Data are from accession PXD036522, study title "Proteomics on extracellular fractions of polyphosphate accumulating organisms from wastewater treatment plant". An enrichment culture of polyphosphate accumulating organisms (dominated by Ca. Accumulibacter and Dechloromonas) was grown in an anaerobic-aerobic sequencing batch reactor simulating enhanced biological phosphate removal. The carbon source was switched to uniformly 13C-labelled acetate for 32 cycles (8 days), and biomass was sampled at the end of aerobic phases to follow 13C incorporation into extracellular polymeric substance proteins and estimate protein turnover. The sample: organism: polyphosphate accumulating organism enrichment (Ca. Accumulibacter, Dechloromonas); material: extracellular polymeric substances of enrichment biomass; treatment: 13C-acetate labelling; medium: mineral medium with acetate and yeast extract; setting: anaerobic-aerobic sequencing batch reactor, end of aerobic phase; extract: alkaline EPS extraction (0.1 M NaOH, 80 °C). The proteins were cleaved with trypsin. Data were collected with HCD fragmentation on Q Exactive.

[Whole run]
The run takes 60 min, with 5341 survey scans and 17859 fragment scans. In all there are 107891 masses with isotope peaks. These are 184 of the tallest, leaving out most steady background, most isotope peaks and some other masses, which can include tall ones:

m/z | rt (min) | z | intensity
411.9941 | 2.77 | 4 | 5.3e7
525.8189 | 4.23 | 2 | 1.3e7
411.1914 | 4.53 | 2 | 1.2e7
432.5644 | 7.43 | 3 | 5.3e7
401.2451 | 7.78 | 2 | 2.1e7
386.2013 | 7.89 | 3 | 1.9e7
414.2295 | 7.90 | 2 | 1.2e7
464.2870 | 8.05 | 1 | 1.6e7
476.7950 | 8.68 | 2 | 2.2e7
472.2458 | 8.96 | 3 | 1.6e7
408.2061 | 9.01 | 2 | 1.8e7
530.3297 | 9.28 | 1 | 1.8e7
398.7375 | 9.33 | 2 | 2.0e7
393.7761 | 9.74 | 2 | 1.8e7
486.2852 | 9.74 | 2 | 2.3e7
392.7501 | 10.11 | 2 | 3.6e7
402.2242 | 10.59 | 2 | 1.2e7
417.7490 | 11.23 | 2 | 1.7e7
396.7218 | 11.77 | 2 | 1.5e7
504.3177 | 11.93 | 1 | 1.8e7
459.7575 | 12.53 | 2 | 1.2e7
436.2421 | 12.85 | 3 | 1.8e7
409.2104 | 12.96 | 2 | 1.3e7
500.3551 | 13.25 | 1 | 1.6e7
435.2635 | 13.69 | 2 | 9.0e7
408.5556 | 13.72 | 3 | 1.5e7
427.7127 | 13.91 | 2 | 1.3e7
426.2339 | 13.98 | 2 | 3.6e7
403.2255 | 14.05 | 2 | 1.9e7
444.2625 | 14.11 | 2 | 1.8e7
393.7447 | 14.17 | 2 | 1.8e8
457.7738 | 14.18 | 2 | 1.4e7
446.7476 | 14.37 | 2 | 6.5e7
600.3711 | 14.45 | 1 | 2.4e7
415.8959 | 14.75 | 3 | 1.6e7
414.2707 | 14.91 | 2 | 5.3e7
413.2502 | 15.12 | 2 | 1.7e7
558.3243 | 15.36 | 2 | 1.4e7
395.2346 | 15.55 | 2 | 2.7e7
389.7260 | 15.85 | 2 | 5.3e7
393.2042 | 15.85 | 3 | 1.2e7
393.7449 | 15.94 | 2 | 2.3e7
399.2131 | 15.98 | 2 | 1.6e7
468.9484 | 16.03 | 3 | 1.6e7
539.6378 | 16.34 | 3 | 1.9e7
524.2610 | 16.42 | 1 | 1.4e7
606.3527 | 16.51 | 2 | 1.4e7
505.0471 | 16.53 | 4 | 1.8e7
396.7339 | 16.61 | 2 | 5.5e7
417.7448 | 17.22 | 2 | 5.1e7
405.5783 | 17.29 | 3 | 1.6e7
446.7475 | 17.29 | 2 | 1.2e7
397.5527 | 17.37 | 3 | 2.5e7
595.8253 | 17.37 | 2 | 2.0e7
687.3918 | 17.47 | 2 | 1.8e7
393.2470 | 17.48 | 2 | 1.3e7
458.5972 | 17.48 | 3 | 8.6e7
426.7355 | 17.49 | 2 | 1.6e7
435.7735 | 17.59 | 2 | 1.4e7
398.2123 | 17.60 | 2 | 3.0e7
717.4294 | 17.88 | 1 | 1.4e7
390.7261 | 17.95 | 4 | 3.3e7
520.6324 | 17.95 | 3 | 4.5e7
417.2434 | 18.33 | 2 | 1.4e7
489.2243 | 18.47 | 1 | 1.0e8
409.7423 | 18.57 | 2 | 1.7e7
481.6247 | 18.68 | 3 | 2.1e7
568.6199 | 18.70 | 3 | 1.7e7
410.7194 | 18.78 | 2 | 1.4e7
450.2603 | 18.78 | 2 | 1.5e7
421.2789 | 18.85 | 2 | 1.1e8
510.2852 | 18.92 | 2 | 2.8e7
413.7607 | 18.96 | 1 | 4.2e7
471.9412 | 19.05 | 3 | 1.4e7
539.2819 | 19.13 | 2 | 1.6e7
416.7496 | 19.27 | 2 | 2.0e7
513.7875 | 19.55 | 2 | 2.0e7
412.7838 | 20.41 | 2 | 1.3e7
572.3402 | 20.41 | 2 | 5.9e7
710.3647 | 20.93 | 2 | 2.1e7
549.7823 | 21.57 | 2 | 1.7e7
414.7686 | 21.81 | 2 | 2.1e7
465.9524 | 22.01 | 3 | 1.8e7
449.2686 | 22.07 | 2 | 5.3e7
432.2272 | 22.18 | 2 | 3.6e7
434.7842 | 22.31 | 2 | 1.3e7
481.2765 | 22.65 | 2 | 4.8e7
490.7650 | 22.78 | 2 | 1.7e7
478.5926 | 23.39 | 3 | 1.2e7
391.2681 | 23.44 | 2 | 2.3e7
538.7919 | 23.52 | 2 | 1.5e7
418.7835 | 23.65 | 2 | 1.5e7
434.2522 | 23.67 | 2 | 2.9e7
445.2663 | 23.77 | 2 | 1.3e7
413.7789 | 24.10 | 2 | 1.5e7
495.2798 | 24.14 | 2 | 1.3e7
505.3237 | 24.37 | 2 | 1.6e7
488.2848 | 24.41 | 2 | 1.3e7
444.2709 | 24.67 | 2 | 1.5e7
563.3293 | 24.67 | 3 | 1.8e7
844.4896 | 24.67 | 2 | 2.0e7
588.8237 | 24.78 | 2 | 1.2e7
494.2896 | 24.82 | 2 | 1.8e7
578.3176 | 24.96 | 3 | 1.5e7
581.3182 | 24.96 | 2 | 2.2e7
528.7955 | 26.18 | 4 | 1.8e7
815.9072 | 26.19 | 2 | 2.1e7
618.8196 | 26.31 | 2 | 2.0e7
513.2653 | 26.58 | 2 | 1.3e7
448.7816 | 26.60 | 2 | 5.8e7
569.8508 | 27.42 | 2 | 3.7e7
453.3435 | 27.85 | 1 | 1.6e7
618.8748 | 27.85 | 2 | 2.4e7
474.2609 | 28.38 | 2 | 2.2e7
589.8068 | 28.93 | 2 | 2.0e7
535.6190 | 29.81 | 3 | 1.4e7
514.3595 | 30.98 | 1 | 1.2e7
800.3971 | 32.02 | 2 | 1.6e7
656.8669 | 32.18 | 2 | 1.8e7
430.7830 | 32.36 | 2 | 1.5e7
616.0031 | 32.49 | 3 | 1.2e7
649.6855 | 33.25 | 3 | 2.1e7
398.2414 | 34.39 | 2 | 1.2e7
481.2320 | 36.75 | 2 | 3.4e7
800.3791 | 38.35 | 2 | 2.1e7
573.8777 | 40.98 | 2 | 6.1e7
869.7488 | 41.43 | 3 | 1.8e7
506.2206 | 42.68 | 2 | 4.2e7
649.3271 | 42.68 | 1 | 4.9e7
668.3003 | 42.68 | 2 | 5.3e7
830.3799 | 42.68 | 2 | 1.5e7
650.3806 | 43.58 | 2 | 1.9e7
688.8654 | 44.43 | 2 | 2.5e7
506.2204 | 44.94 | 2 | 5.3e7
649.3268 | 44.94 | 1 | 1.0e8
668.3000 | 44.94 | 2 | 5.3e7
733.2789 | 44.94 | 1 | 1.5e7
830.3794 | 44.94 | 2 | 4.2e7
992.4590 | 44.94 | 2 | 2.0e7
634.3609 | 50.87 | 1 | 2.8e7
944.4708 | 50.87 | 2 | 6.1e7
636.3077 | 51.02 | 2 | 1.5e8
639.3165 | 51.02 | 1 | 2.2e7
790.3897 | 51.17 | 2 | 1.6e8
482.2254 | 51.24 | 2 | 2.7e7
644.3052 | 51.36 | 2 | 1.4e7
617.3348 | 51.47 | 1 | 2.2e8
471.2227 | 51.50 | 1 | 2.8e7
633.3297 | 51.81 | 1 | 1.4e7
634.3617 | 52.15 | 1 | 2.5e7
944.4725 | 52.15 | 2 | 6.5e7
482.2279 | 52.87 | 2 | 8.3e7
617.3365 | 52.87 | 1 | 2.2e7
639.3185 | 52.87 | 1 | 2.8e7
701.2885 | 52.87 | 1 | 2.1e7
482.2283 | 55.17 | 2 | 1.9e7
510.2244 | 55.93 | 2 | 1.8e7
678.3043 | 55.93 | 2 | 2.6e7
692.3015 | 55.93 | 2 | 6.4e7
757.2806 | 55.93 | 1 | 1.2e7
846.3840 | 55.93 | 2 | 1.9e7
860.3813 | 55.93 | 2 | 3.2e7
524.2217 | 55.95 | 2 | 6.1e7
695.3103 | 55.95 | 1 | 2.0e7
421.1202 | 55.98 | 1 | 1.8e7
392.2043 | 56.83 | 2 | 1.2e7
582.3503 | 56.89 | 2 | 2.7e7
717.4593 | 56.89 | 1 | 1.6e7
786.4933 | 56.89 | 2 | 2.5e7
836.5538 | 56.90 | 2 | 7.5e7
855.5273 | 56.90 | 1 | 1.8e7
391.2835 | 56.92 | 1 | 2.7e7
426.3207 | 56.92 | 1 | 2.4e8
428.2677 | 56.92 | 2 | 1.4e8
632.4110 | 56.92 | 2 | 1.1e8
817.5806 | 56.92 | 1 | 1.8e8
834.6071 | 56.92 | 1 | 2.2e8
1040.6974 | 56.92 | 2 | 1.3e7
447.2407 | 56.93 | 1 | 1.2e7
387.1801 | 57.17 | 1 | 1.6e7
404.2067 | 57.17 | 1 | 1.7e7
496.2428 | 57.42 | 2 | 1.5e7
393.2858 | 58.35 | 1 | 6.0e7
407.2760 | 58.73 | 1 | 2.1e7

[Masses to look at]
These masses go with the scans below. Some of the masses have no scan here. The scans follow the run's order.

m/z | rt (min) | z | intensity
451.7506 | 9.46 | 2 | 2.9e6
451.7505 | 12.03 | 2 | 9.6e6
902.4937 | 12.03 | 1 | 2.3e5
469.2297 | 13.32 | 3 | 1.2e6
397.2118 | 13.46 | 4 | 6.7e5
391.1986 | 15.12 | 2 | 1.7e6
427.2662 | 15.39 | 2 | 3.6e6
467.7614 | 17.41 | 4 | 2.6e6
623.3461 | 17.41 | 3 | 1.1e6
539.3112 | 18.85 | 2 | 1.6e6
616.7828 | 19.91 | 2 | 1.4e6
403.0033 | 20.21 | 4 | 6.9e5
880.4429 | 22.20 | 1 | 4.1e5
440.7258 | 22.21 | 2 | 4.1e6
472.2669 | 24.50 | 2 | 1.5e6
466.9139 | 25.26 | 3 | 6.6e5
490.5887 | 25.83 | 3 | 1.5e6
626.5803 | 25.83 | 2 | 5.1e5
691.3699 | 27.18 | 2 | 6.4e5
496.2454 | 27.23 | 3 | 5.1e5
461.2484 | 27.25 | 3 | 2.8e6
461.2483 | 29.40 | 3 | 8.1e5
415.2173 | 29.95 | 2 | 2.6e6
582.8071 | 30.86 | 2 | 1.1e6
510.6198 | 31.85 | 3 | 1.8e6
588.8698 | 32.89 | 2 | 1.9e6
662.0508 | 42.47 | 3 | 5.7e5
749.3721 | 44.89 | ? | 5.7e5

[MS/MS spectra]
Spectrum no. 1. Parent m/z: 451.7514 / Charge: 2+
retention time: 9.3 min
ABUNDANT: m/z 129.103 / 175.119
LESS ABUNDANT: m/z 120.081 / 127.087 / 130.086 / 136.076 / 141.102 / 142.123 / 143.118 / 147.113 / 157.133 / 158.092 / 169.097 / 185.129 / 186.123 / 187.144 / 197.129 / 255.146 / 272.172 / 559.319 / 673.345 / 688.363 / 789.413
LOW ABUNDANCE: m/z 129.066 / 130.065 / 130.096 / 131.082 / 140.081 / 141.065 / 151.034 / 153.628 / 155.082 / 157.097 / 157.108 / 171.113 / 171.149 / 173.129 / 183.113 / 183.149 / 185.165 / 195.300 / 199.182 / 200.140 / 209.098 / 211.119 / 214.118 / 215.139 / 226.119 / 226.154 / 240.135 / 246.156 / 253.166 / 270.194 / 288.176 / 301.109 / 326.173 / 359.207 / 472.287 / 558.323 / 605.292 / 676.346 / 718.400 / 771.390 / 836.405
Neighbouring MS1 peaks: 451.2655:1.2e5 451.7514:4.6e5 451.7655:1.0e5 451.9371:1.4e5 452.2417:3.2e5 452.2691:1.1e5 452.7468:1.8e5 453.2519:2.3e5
Fragment ions:
y1 +R: 175.119
y2 +P: 272.172
y3 +S: 359.207
y4 +L: 472.287
y5 +S: 559.319
y6 +E: 688.363
y7 +T: 789.413
b2 +IT: 215.139
y1-H2O: 157.108
y1-NH3: 158.092
y2-NH3: 255.146
b2-H2O: 197.129
b3-H2O: 326.173
a2: 187.144
Peptide matches:
1. ITESLSPR | near certain

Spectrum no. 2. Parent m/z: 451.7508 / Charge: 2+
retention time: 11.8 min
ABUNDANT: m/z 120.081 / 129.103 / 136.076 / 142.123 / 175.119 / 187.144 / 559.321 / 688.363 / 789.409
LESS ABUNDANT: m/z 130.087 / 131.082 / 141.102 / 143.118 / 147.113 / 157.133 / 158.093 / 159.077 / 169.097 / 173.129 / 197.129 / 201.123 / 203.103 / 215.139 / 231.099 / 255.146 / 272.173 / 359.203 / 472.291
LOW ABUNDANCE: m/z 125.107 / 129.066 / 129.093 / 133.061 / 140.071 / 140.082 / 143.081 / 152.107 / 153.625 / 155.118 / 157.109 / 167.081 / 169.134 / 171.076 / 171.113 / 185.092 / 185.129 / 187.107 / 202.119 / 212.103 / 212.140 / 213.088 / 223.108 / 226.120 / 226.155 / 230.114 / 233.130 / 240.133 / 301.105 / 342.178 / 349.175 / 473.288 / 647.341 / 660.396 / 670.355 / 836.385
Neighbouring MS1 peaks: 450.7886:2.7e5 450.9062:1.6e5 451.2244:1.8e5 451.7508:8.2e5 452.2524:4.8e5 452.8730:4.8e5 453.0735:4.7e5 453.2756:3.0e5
The same precursor as scan 1, but 3 min later. The peaks in common include that scan's b2, y1, y2, y3, y4, y5, y6 and y7.
Fragment ions:
y1 +R: 175.119
y2 +P: 272.173
y3 +S: 359.203
y4 +L: 472.291
y5 +S: 559.321
y6 +E: 688.363
y7 +T: 789.409
b2 +IT: 215.139
y1-H2O: 157.109
y1-NH3: 158.093
y2-NH3: 255.146
y3-NH3: 342.178
y6-H2O: 670.355
b2-H2O: 197.129
a2: 187.144
Peptide matches:
1. ITESLSPR | near certain

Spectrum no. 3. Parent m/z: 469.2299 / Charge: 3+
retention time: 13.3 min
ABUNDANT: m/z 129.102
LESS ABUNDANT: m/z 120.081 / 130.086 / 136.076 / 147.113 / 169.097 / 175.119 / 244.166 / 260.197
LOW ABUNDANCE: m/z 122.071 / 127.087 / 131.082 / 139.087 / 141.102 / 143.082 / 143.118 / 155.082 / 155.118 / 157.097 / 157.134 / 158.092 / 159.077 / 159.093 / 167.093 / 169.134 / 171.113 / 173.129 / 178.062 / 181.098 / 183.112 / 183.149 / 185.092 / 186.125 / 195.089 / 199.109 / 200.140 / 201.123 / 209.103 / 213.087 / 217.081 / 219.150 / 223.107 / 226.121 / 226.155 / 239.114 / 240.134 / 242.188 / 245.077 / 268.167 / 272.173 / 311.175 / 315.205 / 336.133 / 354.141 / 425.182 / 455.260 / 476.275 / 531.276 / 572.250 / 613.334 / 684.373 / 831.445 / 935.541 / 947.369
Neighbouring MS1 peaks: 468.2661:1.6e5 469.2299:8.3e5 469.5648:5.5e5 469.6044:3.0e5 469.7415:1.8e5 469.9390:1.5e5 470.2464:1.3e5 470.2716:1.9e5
Fragment ions:
y1 +K: 147.113
y2 +I: 260.197
y4 +TD: 476.275
y5 +H: 613.334
y6 +A: 684.373
y7 +F: 831.445
b2 +AK: 200.140
y1-H2O: 129.102
y1-NH3: 130.086
y2-H2O: 242.188
b2-NH3: 183.112
internal HTD-H2O: 336.133
internal HTD: 354.141
internal AHTD: 425.182
imm(F): 120.081
Peptide matches:
1. AKDEMFAHTDIK | near certain

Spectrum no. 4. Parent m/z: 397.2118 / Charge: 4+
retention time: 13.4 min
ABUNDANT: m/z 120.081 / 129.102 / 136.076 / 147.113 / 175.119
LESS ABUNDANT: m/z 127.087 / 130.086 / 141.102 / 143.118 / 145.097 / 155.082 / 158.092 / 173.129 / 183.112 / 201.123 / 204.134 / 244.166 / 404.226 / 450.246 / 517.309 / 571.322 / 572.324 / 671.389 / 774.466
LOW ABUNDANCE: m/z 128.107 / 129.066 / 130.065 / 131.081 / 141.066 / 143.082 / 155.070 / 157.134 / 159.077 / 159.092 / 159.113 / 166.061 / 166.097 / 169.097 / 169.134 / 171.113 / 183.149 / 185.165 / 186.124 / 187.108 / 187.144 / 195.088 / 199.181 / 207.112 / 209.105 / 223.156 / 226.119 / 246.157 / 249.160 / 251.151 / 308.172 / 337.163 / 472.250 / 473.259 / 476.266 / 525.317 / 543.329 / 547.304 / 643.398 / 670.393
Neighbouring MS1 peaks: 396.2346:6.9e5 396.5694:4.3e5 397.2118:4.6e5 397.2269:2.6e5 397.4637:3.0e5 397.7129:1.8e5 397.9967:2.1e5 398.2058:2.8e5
Fragment ions:
y1 +K: 147.113
y2 +G: 204.134
y3(2+) +L: 159.113
y5 +AH: 525.317
y8(2+) +GPQ: 404.226
b2 +LG: 171.113
b3 +H: 308.172
b5 +AA: 450.246
b6 +P: 547.304
y1-H2O: 129.102
y1-NH3: 130.086
y2-H2O: 186.124
y2-NH3: 187.108
a2: 143.118
Peptide matches:
1. LGHAAPMTGPQAHLGK | near certain

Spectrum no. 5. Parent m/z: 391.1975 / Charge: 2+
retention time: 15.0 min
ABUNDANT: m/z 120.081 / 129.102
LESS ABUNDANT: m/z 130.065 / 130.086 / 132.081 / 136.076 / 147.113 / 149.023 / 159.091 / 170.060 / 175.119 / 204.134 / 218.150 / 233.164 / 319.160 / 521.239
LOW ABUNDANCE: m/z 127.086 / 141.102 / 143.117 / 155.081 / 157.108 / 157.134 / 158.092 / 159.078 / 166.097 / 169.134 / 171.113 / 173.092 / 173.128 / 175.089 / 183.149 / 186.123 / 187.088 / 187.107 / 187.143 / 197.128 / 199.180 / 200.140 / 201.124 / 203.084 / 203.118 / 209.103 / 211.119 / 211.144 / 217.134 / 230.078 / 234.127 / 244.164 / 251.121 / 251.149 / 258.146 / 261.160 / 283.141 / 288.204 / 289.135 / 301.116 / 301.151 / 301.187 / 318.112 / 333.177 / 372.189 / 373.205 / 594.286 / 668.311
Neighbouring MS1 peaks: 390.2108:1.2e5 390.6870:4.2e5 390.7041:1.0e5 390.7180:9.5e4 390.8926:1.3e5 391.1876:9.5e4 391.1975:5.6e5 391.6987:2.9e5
Fragment ions: none
Peptide matches: not identified

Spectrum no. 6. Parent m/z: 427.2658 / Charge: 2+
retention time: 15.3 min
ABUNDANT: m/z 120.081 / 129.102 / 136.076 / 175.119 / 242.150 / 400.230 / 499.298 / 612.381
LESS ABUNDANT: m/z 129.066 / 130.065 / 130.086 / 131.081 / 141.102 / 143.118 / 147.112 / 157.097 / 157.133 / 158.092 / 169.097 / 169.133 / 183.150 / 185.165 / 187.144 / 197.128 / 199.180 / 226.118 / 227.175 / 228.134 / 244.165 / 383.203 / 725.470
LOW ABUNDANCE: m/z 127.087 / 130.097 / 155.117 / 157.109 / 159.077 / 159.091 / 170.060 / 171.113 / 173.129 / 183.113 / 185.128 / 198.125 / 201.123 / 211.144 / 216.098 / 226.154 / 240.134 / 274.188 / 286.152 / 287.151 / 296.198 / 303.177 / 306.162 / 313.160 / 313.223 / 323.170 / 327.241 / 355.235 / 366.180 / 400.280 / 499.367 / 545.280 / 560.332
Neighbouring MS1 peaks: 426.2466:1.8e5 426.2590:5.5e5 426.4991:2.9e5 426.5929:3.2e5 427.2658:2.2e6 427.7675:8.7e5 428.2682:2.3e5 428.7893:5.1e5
Fragment ions:
y1 +R: 175.119
y2 +Q: 303.177
y3 +P: 400.230
y4 +V: 499.298
y5 +L: 612.381
y6 +L: 725.470
b2 +GA: 129.066
b3 +L: 242.150
b4 +L: 355.235
y1-H2O: 157.109
y1-NH3: 158.092
y2-NH3: 286.152
y3-NH3: 383.203
a4: 327.241
internal AL-CO: 157.133
internal VP-CO: 169.133
internal AL: 185.128
internal VP: 197.128
internal PQ-CO: 198.125
internal LL-CO: 199.180
internal PQ: 226.118
internal LL: 227.175
Peptide matches:
1. GALLVPQR | near certain

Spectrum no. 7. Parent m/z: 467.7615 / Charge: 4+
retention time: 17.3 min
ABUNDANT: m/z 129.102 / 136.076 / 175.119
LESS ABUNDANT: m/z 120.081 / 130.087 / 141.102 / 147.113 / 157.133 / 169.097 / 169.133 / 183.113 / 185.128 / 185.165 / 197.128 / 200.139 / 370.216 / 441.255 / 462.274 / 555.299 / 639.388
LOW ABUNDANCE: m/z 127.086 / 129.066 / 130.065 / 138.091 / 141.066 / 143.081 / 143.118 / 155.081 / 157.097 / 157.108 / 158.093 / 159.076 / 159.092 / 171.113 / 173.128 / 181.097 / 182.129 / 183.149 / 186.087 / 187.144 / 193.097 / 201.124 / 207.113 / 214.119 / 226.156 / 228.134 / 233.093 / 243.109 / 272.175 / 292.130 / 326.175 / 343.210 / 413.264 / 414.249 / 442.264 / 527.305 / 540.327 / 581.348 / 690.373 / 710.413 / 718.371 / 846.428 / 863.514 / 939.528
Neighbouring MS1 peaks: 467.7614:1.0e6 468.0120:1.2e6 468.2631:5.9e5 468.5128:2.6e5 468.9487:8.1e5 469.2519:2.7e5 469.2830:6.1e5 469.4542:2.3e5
Fragment ions:
y1 +R: 175.119
y3 +PA: 343.210
y8(2+): 462.274
b4: 370.216
b5 +A: 441.255
b6 +N: 555.299
b7 +Y: 718.371
b8 +Q: 846.428
y1-H2O: 157.108
y1-NH3: 158.093
y5-NH3: 581.348
b2-NH3(2+): 120.081
a5: 413.264
a6: 527.305
internal GGA: 186.087
internal VGG: 214.119
internal GAN: 243.109
imm(Y): 136.076
Peptide matches:
1. RVGGANYQVPVEVRPAR | near certain

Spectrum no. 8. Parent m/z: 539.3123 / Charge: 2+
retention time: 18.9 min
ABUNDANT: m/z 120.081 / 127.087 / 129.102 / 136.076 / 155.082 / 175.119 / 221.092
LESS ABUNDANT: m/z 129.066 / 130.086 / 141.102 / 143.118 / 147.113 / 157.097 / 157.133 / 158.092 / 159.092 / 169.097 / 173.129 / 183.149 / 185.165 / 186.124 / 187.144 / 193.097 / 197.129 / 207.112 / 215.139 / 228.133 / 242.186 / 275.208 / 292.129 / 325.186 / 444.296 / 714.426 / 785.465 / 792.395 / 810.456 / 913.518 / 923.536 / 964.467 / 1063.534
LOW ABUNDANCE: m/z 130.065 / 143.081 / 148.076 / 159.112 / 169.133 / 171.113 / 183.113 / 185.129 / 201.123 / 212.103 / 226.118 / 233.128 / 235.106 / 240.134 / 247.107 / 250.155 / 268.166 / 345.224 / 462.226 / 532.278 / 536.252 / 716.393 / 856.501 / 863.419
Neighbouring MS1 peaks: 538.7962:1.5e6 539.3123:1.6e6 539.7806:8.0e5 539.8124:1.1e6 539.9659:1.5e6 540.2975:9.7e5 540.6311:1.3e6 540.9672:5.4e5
Fragment ions:
y1 +K: 147.113
y2 +K: 275.208
y7: 810.456
y8 +L: 923.536
b2 +GP: 155.082
b3 +L: 268.166
b4 +G: 325.186
y1-H2O: 129.102
y1-NH3: 130.086
b3-H2O: 250.155
a2: 127.087
internal GYA: 292.129
imm(Y): 136.076
Peptide matches:
1. GPLGYAMLKK | near certain

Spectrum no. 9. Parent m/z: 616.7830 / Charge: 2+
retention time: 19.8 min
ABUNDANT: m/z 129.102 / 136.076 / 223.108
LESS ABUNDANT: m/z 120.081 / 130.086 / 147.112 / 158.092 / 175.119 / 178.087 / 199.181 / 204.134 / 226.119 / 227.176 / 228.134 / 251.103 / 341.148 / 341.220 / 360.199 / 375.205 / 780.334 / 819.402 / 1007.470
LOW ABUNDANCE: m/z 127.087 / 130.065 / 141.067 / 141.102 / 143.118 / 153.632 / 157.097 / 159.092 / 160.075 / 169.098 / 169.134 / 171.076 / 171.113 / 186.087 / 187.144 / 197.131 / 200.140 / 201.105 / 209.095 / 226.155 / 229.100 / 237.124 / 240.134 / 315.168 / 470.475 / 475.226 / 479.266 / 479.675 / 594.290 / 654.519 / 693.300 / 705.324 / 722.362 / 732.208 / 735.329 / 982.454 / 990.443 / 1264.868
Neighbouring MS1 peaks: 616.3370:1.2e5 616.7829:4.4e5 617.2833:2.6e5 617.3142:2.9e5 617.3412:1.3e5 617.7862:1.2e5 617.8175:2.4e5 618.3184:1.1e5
Fragment ions:
y1 +K: 147.112
y2 +G: 204.134
y4 +FQ: 479.266
y5 +D: 594.290
y7 +PQ: 819.402
y8 +Y: 982.454
b2 +SY: 251.103
y1-H2O: 129.102
y1-NH3: 130.086
y3-NH3: 315.168
y6-NH3: 705.324
a2: 223.108
internal QG-CO: 158.092
internal QG: 186.087
internal PQ: 226.119
internal PQD: 341.148
imm(F): 120.081
imm(Y): 136.076
Peptide matches:
1. SYYPQDFQGK | near certain

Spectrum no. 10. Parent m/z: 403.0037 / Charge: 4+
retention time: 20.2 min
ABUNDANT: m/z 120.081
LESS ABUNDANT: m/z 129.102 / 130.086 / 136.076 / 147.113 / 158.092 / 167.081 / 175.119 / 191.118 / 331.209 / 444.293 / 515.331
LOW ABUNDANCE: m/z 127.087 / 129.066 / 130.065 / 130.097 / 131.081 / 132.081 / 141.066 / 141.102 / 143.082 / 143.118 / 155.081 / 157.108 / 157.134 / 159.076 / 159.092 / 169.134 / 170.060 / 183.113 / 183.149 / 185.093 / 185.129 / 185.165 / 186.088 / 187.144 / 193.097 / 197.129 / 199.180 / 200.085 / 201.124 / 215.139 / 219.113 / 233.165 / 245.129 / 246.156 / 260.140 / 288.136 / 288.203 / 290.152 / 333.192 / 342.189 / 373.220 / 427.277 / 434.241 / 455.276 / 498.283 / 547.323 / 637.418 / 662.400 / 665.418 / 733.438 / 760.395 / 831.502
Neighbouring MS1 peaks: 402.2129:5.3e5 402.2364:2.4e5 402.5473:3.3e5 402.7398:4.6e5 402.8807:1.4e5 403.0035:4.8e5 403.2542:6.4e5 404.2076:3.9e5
Fragment ions:
y1 +K: 147.113
y8: 831.502
b2 +AG: 129.066
b3 +G: 186.088
b4 +R: 342.189
b5 +I: 455.276
b7 +PL: 665.418
y1-H2O: 129.102
y1-NH3: 130.086
a3: 158.092
a5: 427.277
a7: 637.418
Peptide matches:
1. AGGRIPLIVGRGLTTK | likely

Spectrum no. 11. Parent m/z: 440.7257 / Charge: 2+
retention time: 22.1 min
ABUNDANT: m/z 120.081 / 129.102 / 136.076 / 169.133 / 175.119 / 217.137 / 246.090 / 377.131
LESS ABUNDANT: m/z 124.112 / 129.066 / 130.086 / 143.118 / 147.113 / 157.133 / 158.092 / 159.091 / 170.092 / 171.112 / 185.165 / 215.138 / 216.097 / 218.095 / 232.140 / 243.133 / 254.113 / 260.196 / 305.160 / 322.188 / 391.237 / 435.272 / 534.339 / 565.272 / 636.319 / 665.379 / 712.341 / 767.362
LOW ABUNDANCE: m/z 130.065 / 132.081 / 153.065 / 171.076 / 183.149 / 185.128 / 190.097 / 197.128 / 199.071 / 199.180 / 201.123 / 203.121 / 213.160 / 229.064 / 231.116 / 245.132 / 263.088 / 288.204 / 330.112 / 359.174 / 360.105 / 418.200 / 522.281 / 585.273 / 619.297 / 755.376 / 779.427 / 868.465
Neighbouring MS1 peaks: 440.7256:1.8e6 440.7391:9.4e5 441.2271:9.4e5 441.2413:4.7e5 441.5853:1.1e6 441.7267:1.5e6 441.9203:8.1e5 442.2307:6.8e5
Fragment ions:
y1 +K: 147.113
y2 +L: 260.196
y3 +M: 391.237
y4 +M: 522.281
y5 +N: 636.319
y6 +M: 767.362
b2 +IM: 245.132
b3 +N: 359.174
y1-H2O: 129.102
y1-NH3: 130.086
y5-NH3: 619.297
a2: 217.137
Peptide matches:
1. IMNMMLK | near certain

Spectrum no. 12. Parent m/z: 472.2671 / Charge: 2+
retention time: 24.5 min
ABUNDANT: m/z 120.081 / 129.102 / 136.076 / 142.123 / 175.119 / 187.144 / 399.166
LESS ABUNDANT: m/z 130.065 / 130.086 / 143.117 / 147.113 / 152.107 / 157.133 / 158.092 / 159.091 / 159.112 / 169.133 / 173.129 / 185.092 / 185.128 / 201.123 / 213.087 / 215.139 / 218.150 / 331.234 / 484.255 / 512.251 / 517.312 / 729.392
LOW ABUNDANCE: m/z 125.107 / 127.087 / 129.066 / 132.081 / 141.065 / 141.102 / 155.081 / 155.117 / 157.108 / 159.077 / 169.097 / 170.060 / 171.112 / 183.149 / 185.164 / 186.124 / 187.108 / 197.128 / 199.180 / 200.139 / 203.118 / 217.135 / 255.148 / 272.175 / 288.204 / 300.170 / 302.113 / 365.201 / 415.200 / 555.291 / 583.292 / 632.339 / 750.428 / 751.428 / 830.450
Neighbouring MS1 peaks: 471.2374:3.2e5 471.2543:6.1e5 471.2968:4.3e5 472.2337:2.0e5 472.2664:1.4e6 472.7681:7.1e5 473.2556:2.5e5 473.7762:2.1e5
Fragment ions:
y1 +K: 147.113
y2 +A: 218.150
y3 +L: 331.234
y4 +W: 517.312
y5 +D: 632.339
y6 +P: 729.392
y6(2+): 365.201
b2 +IT: 215.139
y1-H2O: 129.102
y1-NH3: 130.086
y2-H2O: 200.139
y2-NH3: 201.123
b2-H2O: 197.128
a2: 187.144
internal PDW: 399.166
internal DWL: 415.200
internal PDWL: 512.251
imm(W): 159.091
Peptide matches:
1. ITPDWLAK | near certain

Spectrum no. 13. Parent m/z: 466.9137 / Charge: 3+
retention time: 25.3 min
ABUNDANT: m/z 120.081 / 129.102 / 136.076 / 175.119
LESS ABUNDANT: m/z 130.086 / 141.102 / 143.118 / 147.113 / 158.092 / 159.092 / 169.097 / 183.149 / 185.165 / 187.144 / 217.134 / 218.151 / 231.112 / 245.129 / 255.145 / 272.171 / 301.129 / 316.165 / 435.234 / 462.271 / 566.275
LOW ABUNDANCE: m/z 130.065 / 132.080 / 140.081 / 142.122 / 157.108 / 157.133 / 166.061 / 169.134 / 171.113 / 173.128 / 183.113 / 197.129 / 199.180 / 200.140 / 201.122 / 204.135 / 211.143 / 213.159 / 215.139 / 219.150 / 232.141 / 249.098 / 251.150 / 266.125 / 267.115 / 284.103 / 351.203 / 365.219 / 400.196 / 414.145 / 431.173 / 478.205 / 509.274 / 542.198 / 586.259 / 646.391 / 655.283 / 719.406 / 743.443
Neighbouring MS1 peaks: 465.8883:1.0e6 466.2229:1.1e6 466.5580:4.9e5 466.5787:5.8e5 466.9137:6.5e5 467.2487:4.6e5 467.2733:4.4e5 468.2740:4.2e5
Fragment ions:
y1 +K: 147.113
y2 +A: 218.151
y3 +F: 365.219
y3(2+): 183.113
y4 +P: 462.271
y6 +AL: 646.391
y7 +P: 743.443
b3 +M[Oxidation]EH: 414.145
b4 +Q: 542.198
b5 +L: 655.283
y1-H2O: 129.102
y1-NH3: 130.086
y2-H2O: 200.140
y2-NH3: 201.122
b4-CH4SO: 478.205
internal PFA: 316.165
imm(F): 120.081
Peptide matches:
1. M[Oxidation]EHQLPALPFAK via the M+1 peak | toss-up
2. MEH[Oxidation]QLPALPFAK via the M+1 peak | toss-up
The fragments leave the site open.

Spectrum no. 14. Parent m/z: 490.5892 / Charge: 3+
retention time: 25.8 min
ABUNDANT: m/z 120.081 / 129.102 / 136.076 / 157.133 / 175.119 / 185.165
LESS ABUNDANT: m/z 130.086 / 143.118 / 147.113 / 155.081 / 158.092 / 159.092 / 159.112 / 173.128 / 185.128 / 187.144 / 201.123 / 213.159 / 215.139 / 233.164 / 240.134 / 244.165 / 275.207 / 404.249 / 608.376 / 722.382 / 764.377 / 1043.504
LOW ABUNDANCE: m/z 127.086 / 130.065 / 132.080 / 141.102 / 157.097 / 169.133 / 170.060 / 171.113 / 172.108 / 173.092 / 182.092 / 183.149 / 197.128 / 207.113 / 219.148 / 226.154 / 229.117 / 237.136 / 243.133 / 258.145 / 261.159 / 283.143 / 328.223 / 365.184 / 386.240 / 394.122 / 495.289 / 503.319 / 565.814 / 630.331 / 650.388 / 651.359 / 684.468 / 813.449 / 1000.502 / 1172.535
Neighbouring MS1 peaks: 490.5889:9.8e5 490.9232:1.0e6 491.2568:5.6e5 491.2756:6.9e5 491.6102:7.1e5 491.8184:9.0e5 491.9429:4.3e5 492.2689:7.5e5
Fragment ions:
y1 +K: 147.113
y2 +K: 275.207
y3 +E: 404.249
y4 +V: 503.319
y5 +F: 650.388
y6 +Y: 813.449
y8 +DD: 1043.504
y9 +E: 1172.535
b2 +IA: 185.128
y1-H2O: 129.102
y1-NH3: 130.086
y3-H2O: 386.240
a2: 157.133
internal DDY: 394.122
imm(F): 120.081
imm(Y): 136.076
Peptide matches:
1. IALEDDYFVEKK | near certain

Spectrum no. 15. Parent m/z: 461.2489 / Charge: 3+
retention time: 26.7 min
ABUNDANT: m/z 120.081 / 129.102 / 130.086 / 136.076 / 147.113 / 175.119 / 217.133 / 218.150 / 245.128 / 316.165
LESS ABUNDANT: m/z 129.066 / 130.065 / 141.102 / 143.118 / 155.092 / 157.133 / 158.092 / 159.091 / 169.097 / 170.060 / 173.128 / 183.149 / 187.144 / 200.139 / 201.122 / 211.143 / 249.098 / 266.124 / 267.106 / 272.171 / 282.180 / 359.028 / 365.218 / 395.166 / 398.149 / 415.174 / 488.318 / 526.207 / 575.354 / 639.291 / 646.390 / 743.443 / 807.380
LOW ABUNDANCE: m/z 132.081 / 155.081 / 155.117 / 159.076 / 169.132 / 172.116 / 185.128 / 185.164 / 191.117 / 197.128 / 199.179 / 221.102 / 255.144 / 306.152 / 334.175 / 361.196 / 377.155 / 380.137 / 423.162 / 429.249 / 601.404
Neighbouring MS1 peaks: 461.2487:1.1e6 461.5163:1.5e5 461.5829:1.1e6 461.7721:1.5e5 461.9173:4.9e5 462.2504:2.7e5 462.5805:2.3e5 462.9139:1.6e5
Fragment ions:
y1 +K: 147.113
y2 +A: 218.150
y3 +F: 365.218
y5 +LP: 575.354
y6 +A: 646.390
y7 +P: 743.443
b3 +MEH: 398.149
b4 +Q: 526.207
b5 +L: 639.291
b7 +PA: 807.380
y1-H2O: 129.102
y1-NH3: 130.086
y2-H2O: 200.139
y2-NH3: 201.122
b3-H2O: 380.137
internal LPA: 282.180
internal PFA: 316.165
internal EHQ-H2O: 377.155
internal EHQ: 395.166
internal ALPF: 429.249
imm(F): 120.081
Peptide matches:
1. MEHQLPALPFAK | near certain

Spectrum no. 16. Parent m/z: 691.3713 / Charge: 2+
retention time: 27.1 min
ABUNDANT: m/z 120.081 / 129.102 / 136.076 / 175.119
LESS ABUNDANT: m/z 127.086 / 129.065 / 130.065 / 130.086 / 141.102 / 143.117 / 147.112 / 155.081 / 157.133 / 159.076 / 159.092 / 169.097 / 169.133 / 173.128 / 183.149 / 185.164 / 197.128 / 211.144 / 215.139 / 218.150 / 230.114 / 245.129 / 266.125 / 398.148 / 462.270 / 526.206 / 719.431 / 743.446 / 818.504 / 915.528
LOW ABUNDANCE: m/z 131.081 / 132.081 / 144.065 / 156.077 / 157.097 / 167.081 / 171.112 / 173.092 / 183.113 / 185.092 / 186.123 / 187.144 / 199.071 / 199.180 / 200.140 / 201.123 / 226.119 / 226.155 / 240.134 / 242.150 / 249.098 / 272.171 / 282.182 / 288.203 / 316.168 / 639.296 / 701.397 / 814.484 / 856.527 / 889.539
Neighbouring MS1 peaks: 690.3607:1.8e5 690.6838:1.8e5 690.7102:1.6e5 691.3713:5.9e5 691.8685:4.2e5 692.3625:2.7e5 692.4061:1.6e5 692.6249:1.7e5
The same neutral mass as scan 15, in a different charge state and at about the same time. Recurring here: that scan's b3, b4, b5, y1, y2 and y7.
Fragment ions:
y1 +K: 147.112
y2 +A: 218.150
y4 +PF: 462.270
y7 +PAL: 743.446
y8 +L: 856.527
b3 +MEH: 398.148
b4 +Q: 526.206
b5 +L: 639.296
y1-H2O: 129.102
y1-NH3: 130.086
y2-H2O: 200.140
y2-NH3: 201.123
internal LPA: 282.182
internal PFA: 316.168
imm(F): 120.081
Peptide matches:
1. MEHQLPALPFAK | near certain

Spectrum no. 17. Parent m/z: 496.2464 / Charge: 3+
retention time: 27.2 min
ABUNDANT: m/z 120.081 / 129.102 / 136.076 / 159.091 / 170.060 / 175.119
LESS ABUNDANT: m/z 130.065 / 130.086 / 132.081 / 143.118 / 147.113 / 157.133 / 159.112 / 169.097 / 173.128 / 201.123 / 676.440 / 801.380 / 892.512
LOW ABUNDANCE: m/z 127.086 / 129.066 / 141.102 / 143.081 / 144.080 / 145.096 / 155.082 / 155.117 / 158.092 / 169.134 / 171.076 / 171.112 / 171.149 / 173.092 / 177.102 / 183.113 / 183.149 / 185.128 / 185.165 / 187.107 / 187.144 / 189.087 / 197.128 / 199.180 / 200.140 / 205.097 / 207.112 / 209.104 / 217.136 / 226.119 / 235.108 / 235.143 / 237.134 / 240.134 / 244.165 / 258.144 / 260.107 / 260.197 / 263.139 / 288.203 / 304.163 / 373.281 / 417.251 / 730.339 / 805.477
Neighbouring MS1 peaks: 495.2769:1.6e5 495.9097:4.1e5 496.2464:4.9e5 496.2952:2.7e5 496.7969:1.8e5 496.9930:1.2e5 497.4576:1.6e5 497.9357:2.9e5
Fragment ions:
y1 +K: 147.113
y6: 730.339
y7 +A: 801.380
y1-H2O: 129.102
y1-NH3: 130.086
y2-H2O: 258.144
imm(F): 120.081
imm(Y): 136.076
imm(W): 159.091
Peptide matches:
1. WYVVHAYSGFEK via the M+1 peak | toss-up

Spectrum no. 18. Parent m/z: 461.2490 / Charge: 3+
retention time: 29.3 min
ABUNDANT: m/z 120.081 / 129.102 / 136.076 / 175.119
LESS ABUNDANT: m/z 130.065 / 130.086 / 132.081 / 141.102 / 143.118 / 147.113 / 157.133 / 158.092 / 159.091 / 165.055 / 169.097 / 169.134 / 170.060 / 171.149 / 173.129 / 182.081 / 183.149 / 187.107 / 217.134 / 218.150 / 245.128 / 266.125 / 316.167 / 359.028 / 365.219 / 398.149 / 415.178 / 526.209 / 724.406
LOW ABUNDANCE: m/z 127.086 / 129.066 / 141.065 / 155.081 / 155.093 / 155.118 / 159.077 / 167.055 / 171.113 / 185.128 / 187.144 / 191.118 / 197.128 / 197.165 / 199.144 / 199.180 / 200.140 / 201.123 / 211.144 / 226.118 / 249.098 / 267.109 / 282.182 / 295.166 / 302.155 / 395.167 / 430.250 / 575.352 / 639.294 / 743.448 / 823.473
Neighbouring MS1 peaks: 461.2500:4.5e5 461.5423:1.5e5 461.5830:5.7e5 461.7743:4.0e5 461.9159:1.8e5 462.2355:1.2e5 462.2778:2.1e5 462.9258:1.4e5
The same precursor as scan 15, but 3 min later. The peaks in common include scan 15's b3, b4, b5, y1, y2, y3, y5 and y7.
Fragment ions:
y1 +K: 147.113
y2 +A: 218.150
y3 +F: 365.219
y5 +LP: 575.352
y7 +PA: 743.448
b3 +MEH: 398.149
b4 +Q: 526.209
b5 +L: 639.294
y1-H2O: 129.102
y1-NH3: 130.086
y2-H2O: 200.140
y2-NH3: 201.123
internal LPA: 282.182
internal PFA: 316.167
internal EHQ: 395.167
imm(F): 120.081
Peptide matches:
1. MEHQLPALPFAK | near certain

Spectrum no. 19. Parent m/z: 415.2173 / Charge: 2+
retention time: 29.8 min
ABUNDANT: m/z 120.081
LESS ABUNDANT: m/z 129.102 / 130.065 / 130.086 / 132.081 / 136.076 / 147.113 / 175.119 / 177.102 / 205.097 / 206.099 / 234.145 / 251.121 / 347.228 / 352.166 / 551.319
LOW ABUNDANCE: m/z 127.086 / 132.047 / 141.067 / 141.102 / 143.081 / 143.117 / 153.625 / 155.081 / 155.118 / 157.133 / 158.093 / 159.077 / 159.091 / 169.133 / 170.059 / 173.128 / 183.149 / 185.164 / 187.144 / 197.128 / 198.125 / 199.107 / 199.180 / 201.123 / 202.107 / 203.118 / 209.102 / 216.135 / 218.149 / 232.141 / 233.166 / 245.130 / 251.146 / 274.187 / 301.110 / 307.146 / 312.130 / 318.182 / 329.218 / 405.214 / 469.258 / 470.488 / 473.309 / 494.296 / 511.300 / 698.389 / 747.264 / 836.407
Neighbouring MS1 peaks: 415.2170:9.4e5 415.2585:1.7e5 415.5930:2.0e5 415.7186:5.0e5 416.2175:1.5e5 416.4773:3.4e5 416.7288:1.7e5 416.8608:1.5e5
Fragment ions:
y1 +K: 147.113
y2 +S: 234.145
y3 +L: 347.228
y4 +F: 494.296
y5 +G: 551.319
y6 +F: 698.389
y1-H2O: 129.102
y1-NH3: 130.086
y2-H2O: 216.135
y3-H2O: 329.218
a2: 251.121
internal LS-CO: 173.128
internal FG-CO: 177.102
internal LS: 201.123
internal FG: 205.097
internal GFL: 318.182
internal FGF: 352.166
internal GFLS: 405.214
imm(F): 120.081
Peptide matches:
1. MFGFLSK | near certain

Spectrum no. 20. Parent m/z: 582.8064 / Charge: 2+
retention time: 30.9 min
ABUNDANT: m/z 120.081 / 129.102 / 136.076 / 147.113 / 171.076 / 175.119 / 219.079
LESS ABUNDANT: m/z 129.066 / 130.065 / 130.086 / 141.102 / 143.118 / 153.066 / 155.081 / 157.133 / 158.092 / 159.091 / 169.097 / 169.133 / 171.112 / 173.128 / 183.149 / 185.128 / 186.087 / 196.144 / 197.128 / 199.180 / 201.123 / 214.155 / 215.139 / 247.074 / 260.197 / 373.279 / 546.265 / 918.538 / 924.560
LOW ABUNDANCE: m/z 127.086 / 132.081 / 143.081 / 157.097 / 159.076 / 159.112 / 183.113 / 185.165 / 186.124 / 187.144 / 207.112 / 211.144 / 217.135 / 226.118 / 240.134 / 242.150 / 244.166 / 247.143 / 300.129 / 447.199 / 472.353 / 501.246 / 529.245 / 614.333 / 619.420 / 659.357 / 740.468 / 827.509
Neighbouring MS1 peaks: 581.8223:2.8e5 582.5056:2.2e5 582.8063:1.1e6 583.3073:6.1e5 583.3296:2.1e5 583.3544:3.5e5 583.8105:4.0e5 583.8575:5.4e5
Fragment ions:
y1 +K: 147.113
y2 +L: 260.197
y3 +I: 373.279
y4 +V: 472.353
y5 +F: 619.420
y9: 918.538
b2 +DM: 247.074
y1-H2O: 129.102
y1-NH3: 130.086
a2: 219.079
internal GGGQ: 300.129
imm(F): 120.081
Peptide matches:
1. DMGGGQFVILK | near certain

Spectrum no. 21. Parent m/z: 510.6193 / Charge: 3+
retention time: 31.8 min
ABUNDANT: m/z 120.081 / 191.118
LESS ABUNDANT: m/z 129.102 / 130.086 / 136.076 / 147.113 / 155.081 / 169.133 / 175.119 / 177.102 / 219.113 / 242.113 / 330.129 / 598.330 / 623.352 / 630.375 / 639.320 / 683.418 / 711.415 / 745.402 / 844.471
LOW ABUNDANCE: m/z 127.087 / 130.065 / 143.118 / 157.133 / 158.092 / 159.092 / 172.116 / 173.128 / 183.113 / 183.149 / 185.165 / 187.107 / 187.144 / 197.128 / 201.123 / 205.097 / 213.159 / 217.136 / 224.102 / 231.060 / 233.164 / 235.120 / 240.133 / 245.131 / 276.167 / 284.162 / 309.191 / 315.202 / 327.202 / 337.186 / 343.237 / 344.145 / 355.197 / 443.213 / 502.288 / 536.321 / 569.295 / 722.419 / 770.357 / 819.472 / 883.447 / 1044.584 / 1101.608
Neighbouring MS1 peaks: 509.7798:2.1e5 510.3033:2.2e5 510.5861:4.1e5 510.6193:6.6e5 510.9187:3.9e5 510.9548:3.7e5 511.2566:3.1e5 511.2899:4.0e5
Fragment ions:
y1 +K: 147.113
y3 +PV: 343.237
y5 +MR: 630.375
y6 +D: 745.402
y7 +V: 844.471
y9 +SL: 1044.584
y10 +G: 1101.608
b2 +AF: 219.113
y1-H2O: 129.102
y1-NH3: 130.086
a2: 191.118
internal PGS-H2O: 224.102
internal PGS: 242.113
internal LPGS: 355.197
internal PGSLVD: 569.295
imm(F): 120.081
Peptide matches:
1. AFLPGSLVDMRPVK | near certain

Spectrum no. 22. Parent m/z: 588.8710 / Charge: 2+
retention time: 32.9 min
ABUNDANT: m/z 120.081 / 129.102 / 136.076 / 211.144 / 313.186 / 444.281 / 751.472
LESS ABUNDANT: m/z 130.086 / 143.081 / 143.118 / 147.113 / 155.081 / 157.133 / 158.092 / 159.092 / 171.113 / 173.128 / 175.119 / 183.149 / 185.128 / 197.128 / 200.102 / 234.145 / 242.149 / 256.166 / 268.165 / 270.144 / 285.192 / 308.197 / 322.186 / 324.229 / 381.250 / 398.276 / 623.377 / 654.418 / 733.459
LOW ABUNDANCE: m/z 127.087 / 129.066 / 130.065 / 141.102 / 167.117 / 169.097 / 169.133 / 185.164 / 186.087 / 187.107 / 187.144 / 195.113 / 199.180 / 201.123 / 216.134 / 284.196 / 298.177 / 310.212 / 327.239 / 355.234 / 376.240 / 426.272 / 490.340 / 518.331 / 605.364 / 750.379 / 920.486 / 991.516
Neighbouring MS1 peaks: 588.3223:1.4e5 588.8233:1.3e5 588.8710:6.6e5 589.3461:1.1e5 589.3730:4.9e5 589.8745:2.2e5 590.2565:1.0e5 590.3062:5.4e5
Fragment ions:
y1 +K: 147.113
y2 +S: 234.145
y4 +PL: 444.281
y6 +PL: 654.418
y7 +P: 751.472
y7(2+): 376.240
b2 +AA: 143.081
b3 +L: 256.166
b4 +G: 313.186
b5 +I: 426.272
b8 +PPL: 733.459
y1-H2O: 129.102
y1-NH3: 130.086
y2-H2O: 216.134
a4: 285.192
a5: 398.276
internal ALG: 242.149
internal GIP: 268.165
internal LGI: 284.196
internal PLS: 298.177
internal IPP: 308.197
internal LPL: 324.229
internal ALGI: 355.234
internal LGIP: 381.250
internal PPLPL: 518.331
internal PPLPLS: 605.364
Peptide matches:
1. AALGIPPLPLSK | near certain

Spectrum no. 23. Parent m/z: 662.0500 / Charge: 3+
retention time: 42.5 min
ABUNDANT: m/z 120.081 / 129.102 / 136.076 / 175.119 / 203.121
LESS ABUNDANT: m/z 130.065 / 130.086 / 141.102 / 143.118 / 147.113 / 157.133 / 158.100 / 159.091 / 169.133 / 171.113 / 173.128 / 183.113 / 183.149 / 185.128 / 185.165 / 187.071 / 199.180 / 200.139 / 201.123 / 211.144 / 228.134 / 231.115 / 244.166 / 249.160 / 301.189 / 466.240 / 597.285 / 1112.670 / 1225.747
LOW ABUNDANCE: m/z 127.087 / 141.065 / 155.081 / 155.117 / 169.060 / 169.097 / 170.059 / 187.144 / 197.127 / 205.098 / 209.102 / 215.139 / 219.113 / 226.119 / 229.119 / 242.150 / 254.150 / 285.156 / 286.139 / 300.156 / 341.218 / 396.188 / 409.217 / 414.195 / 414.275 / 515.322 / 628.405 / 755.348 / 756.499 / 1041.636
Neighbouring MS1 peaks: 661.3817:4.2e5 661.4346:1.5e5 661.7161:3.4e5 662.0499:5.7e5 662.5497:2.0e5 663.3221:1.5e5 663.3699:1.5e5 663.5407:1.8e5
Fragment ions:
y1 +K: 147.113
y2 +P: 244.166
y3 +G: 301.189
y4 +L: 414.275
y5 +T: 515.322
y6 +I: 628.405
y7 +K: 756.499
y10 +DAV: 1041.636
y11 +A: 1112.670
y12 +L: 1225.747
b2 +MV: 231.115
y1-H2O: 129.102
y1-NH3: 130.086
y5-H2O(2+): 249.160
a2: 203.121
internal GIN: 285.156
internal VEG: 286.139
internal EGI: 300.156
internal INI: 341.218
Peptide matches:
1. MVEGINILADAVKITLGPK via the M+2 peak | very likely
2. MVEGIN[Deamidated]ILADAVKITLGPK via the M+1 peak | long shot
Deamidation and a 13C precursor both add about 1 Da.

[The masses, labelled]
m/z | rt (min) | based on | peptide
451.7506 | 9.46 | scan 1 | ITESLSPR
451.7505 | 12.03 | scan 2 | ITESLSPR
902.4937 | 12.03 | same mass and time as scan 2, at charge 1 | ITESLSPR
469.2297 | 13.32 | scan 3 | AKDEMFAHTDIK
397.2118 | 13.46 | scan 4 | LGHAAPMTGPQAHLGK
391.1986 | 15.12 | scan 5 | unassigned
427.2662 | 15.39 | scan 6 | GALLVPQR
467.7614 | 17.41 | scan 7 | RVGGANYQVPVEVRPAR
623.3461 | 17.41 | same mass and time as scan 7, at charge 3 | RVGGANYQVPVEVRPAR
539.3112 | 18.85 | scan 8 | GPLGYAMLKK
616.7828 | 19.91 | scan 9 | SYYPQDFQGK
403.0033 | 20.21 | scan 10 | AGGRIPLIVGRGLTTK (uncertain)
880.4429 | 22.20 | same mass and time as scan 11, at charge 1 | IMNMMLK
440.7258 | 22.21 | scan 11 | IMNMMLK
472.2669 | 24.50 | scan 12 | ITPDWLAK
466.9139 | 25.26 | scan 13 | M[Oxidation]EHQLPALPFAK via the M+1 peak (site uncertain)
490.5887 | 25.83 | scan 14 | IALEDDYFVEKK
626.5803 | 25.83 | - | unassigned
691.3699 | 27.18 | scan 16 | MEHQLPALPFAK
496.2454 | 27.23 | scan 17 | WYVVHAYSGFEK via the M+1 peak (uncertain)
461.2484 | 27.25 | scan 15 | MEHQLPALPFAK
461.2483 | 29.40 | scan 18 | MEHQLPALPFAK
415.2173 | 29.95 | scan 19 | MFGFLSK
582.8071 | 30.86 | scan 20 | DMGGGQFVILK
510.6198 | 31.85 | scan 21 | AFLPGSLVDMRPVK
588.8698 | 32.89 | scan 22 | AALGIPPLPLSK
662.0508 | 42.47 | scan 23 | MVEGINILADAVKITLGPK via the M+2 peak
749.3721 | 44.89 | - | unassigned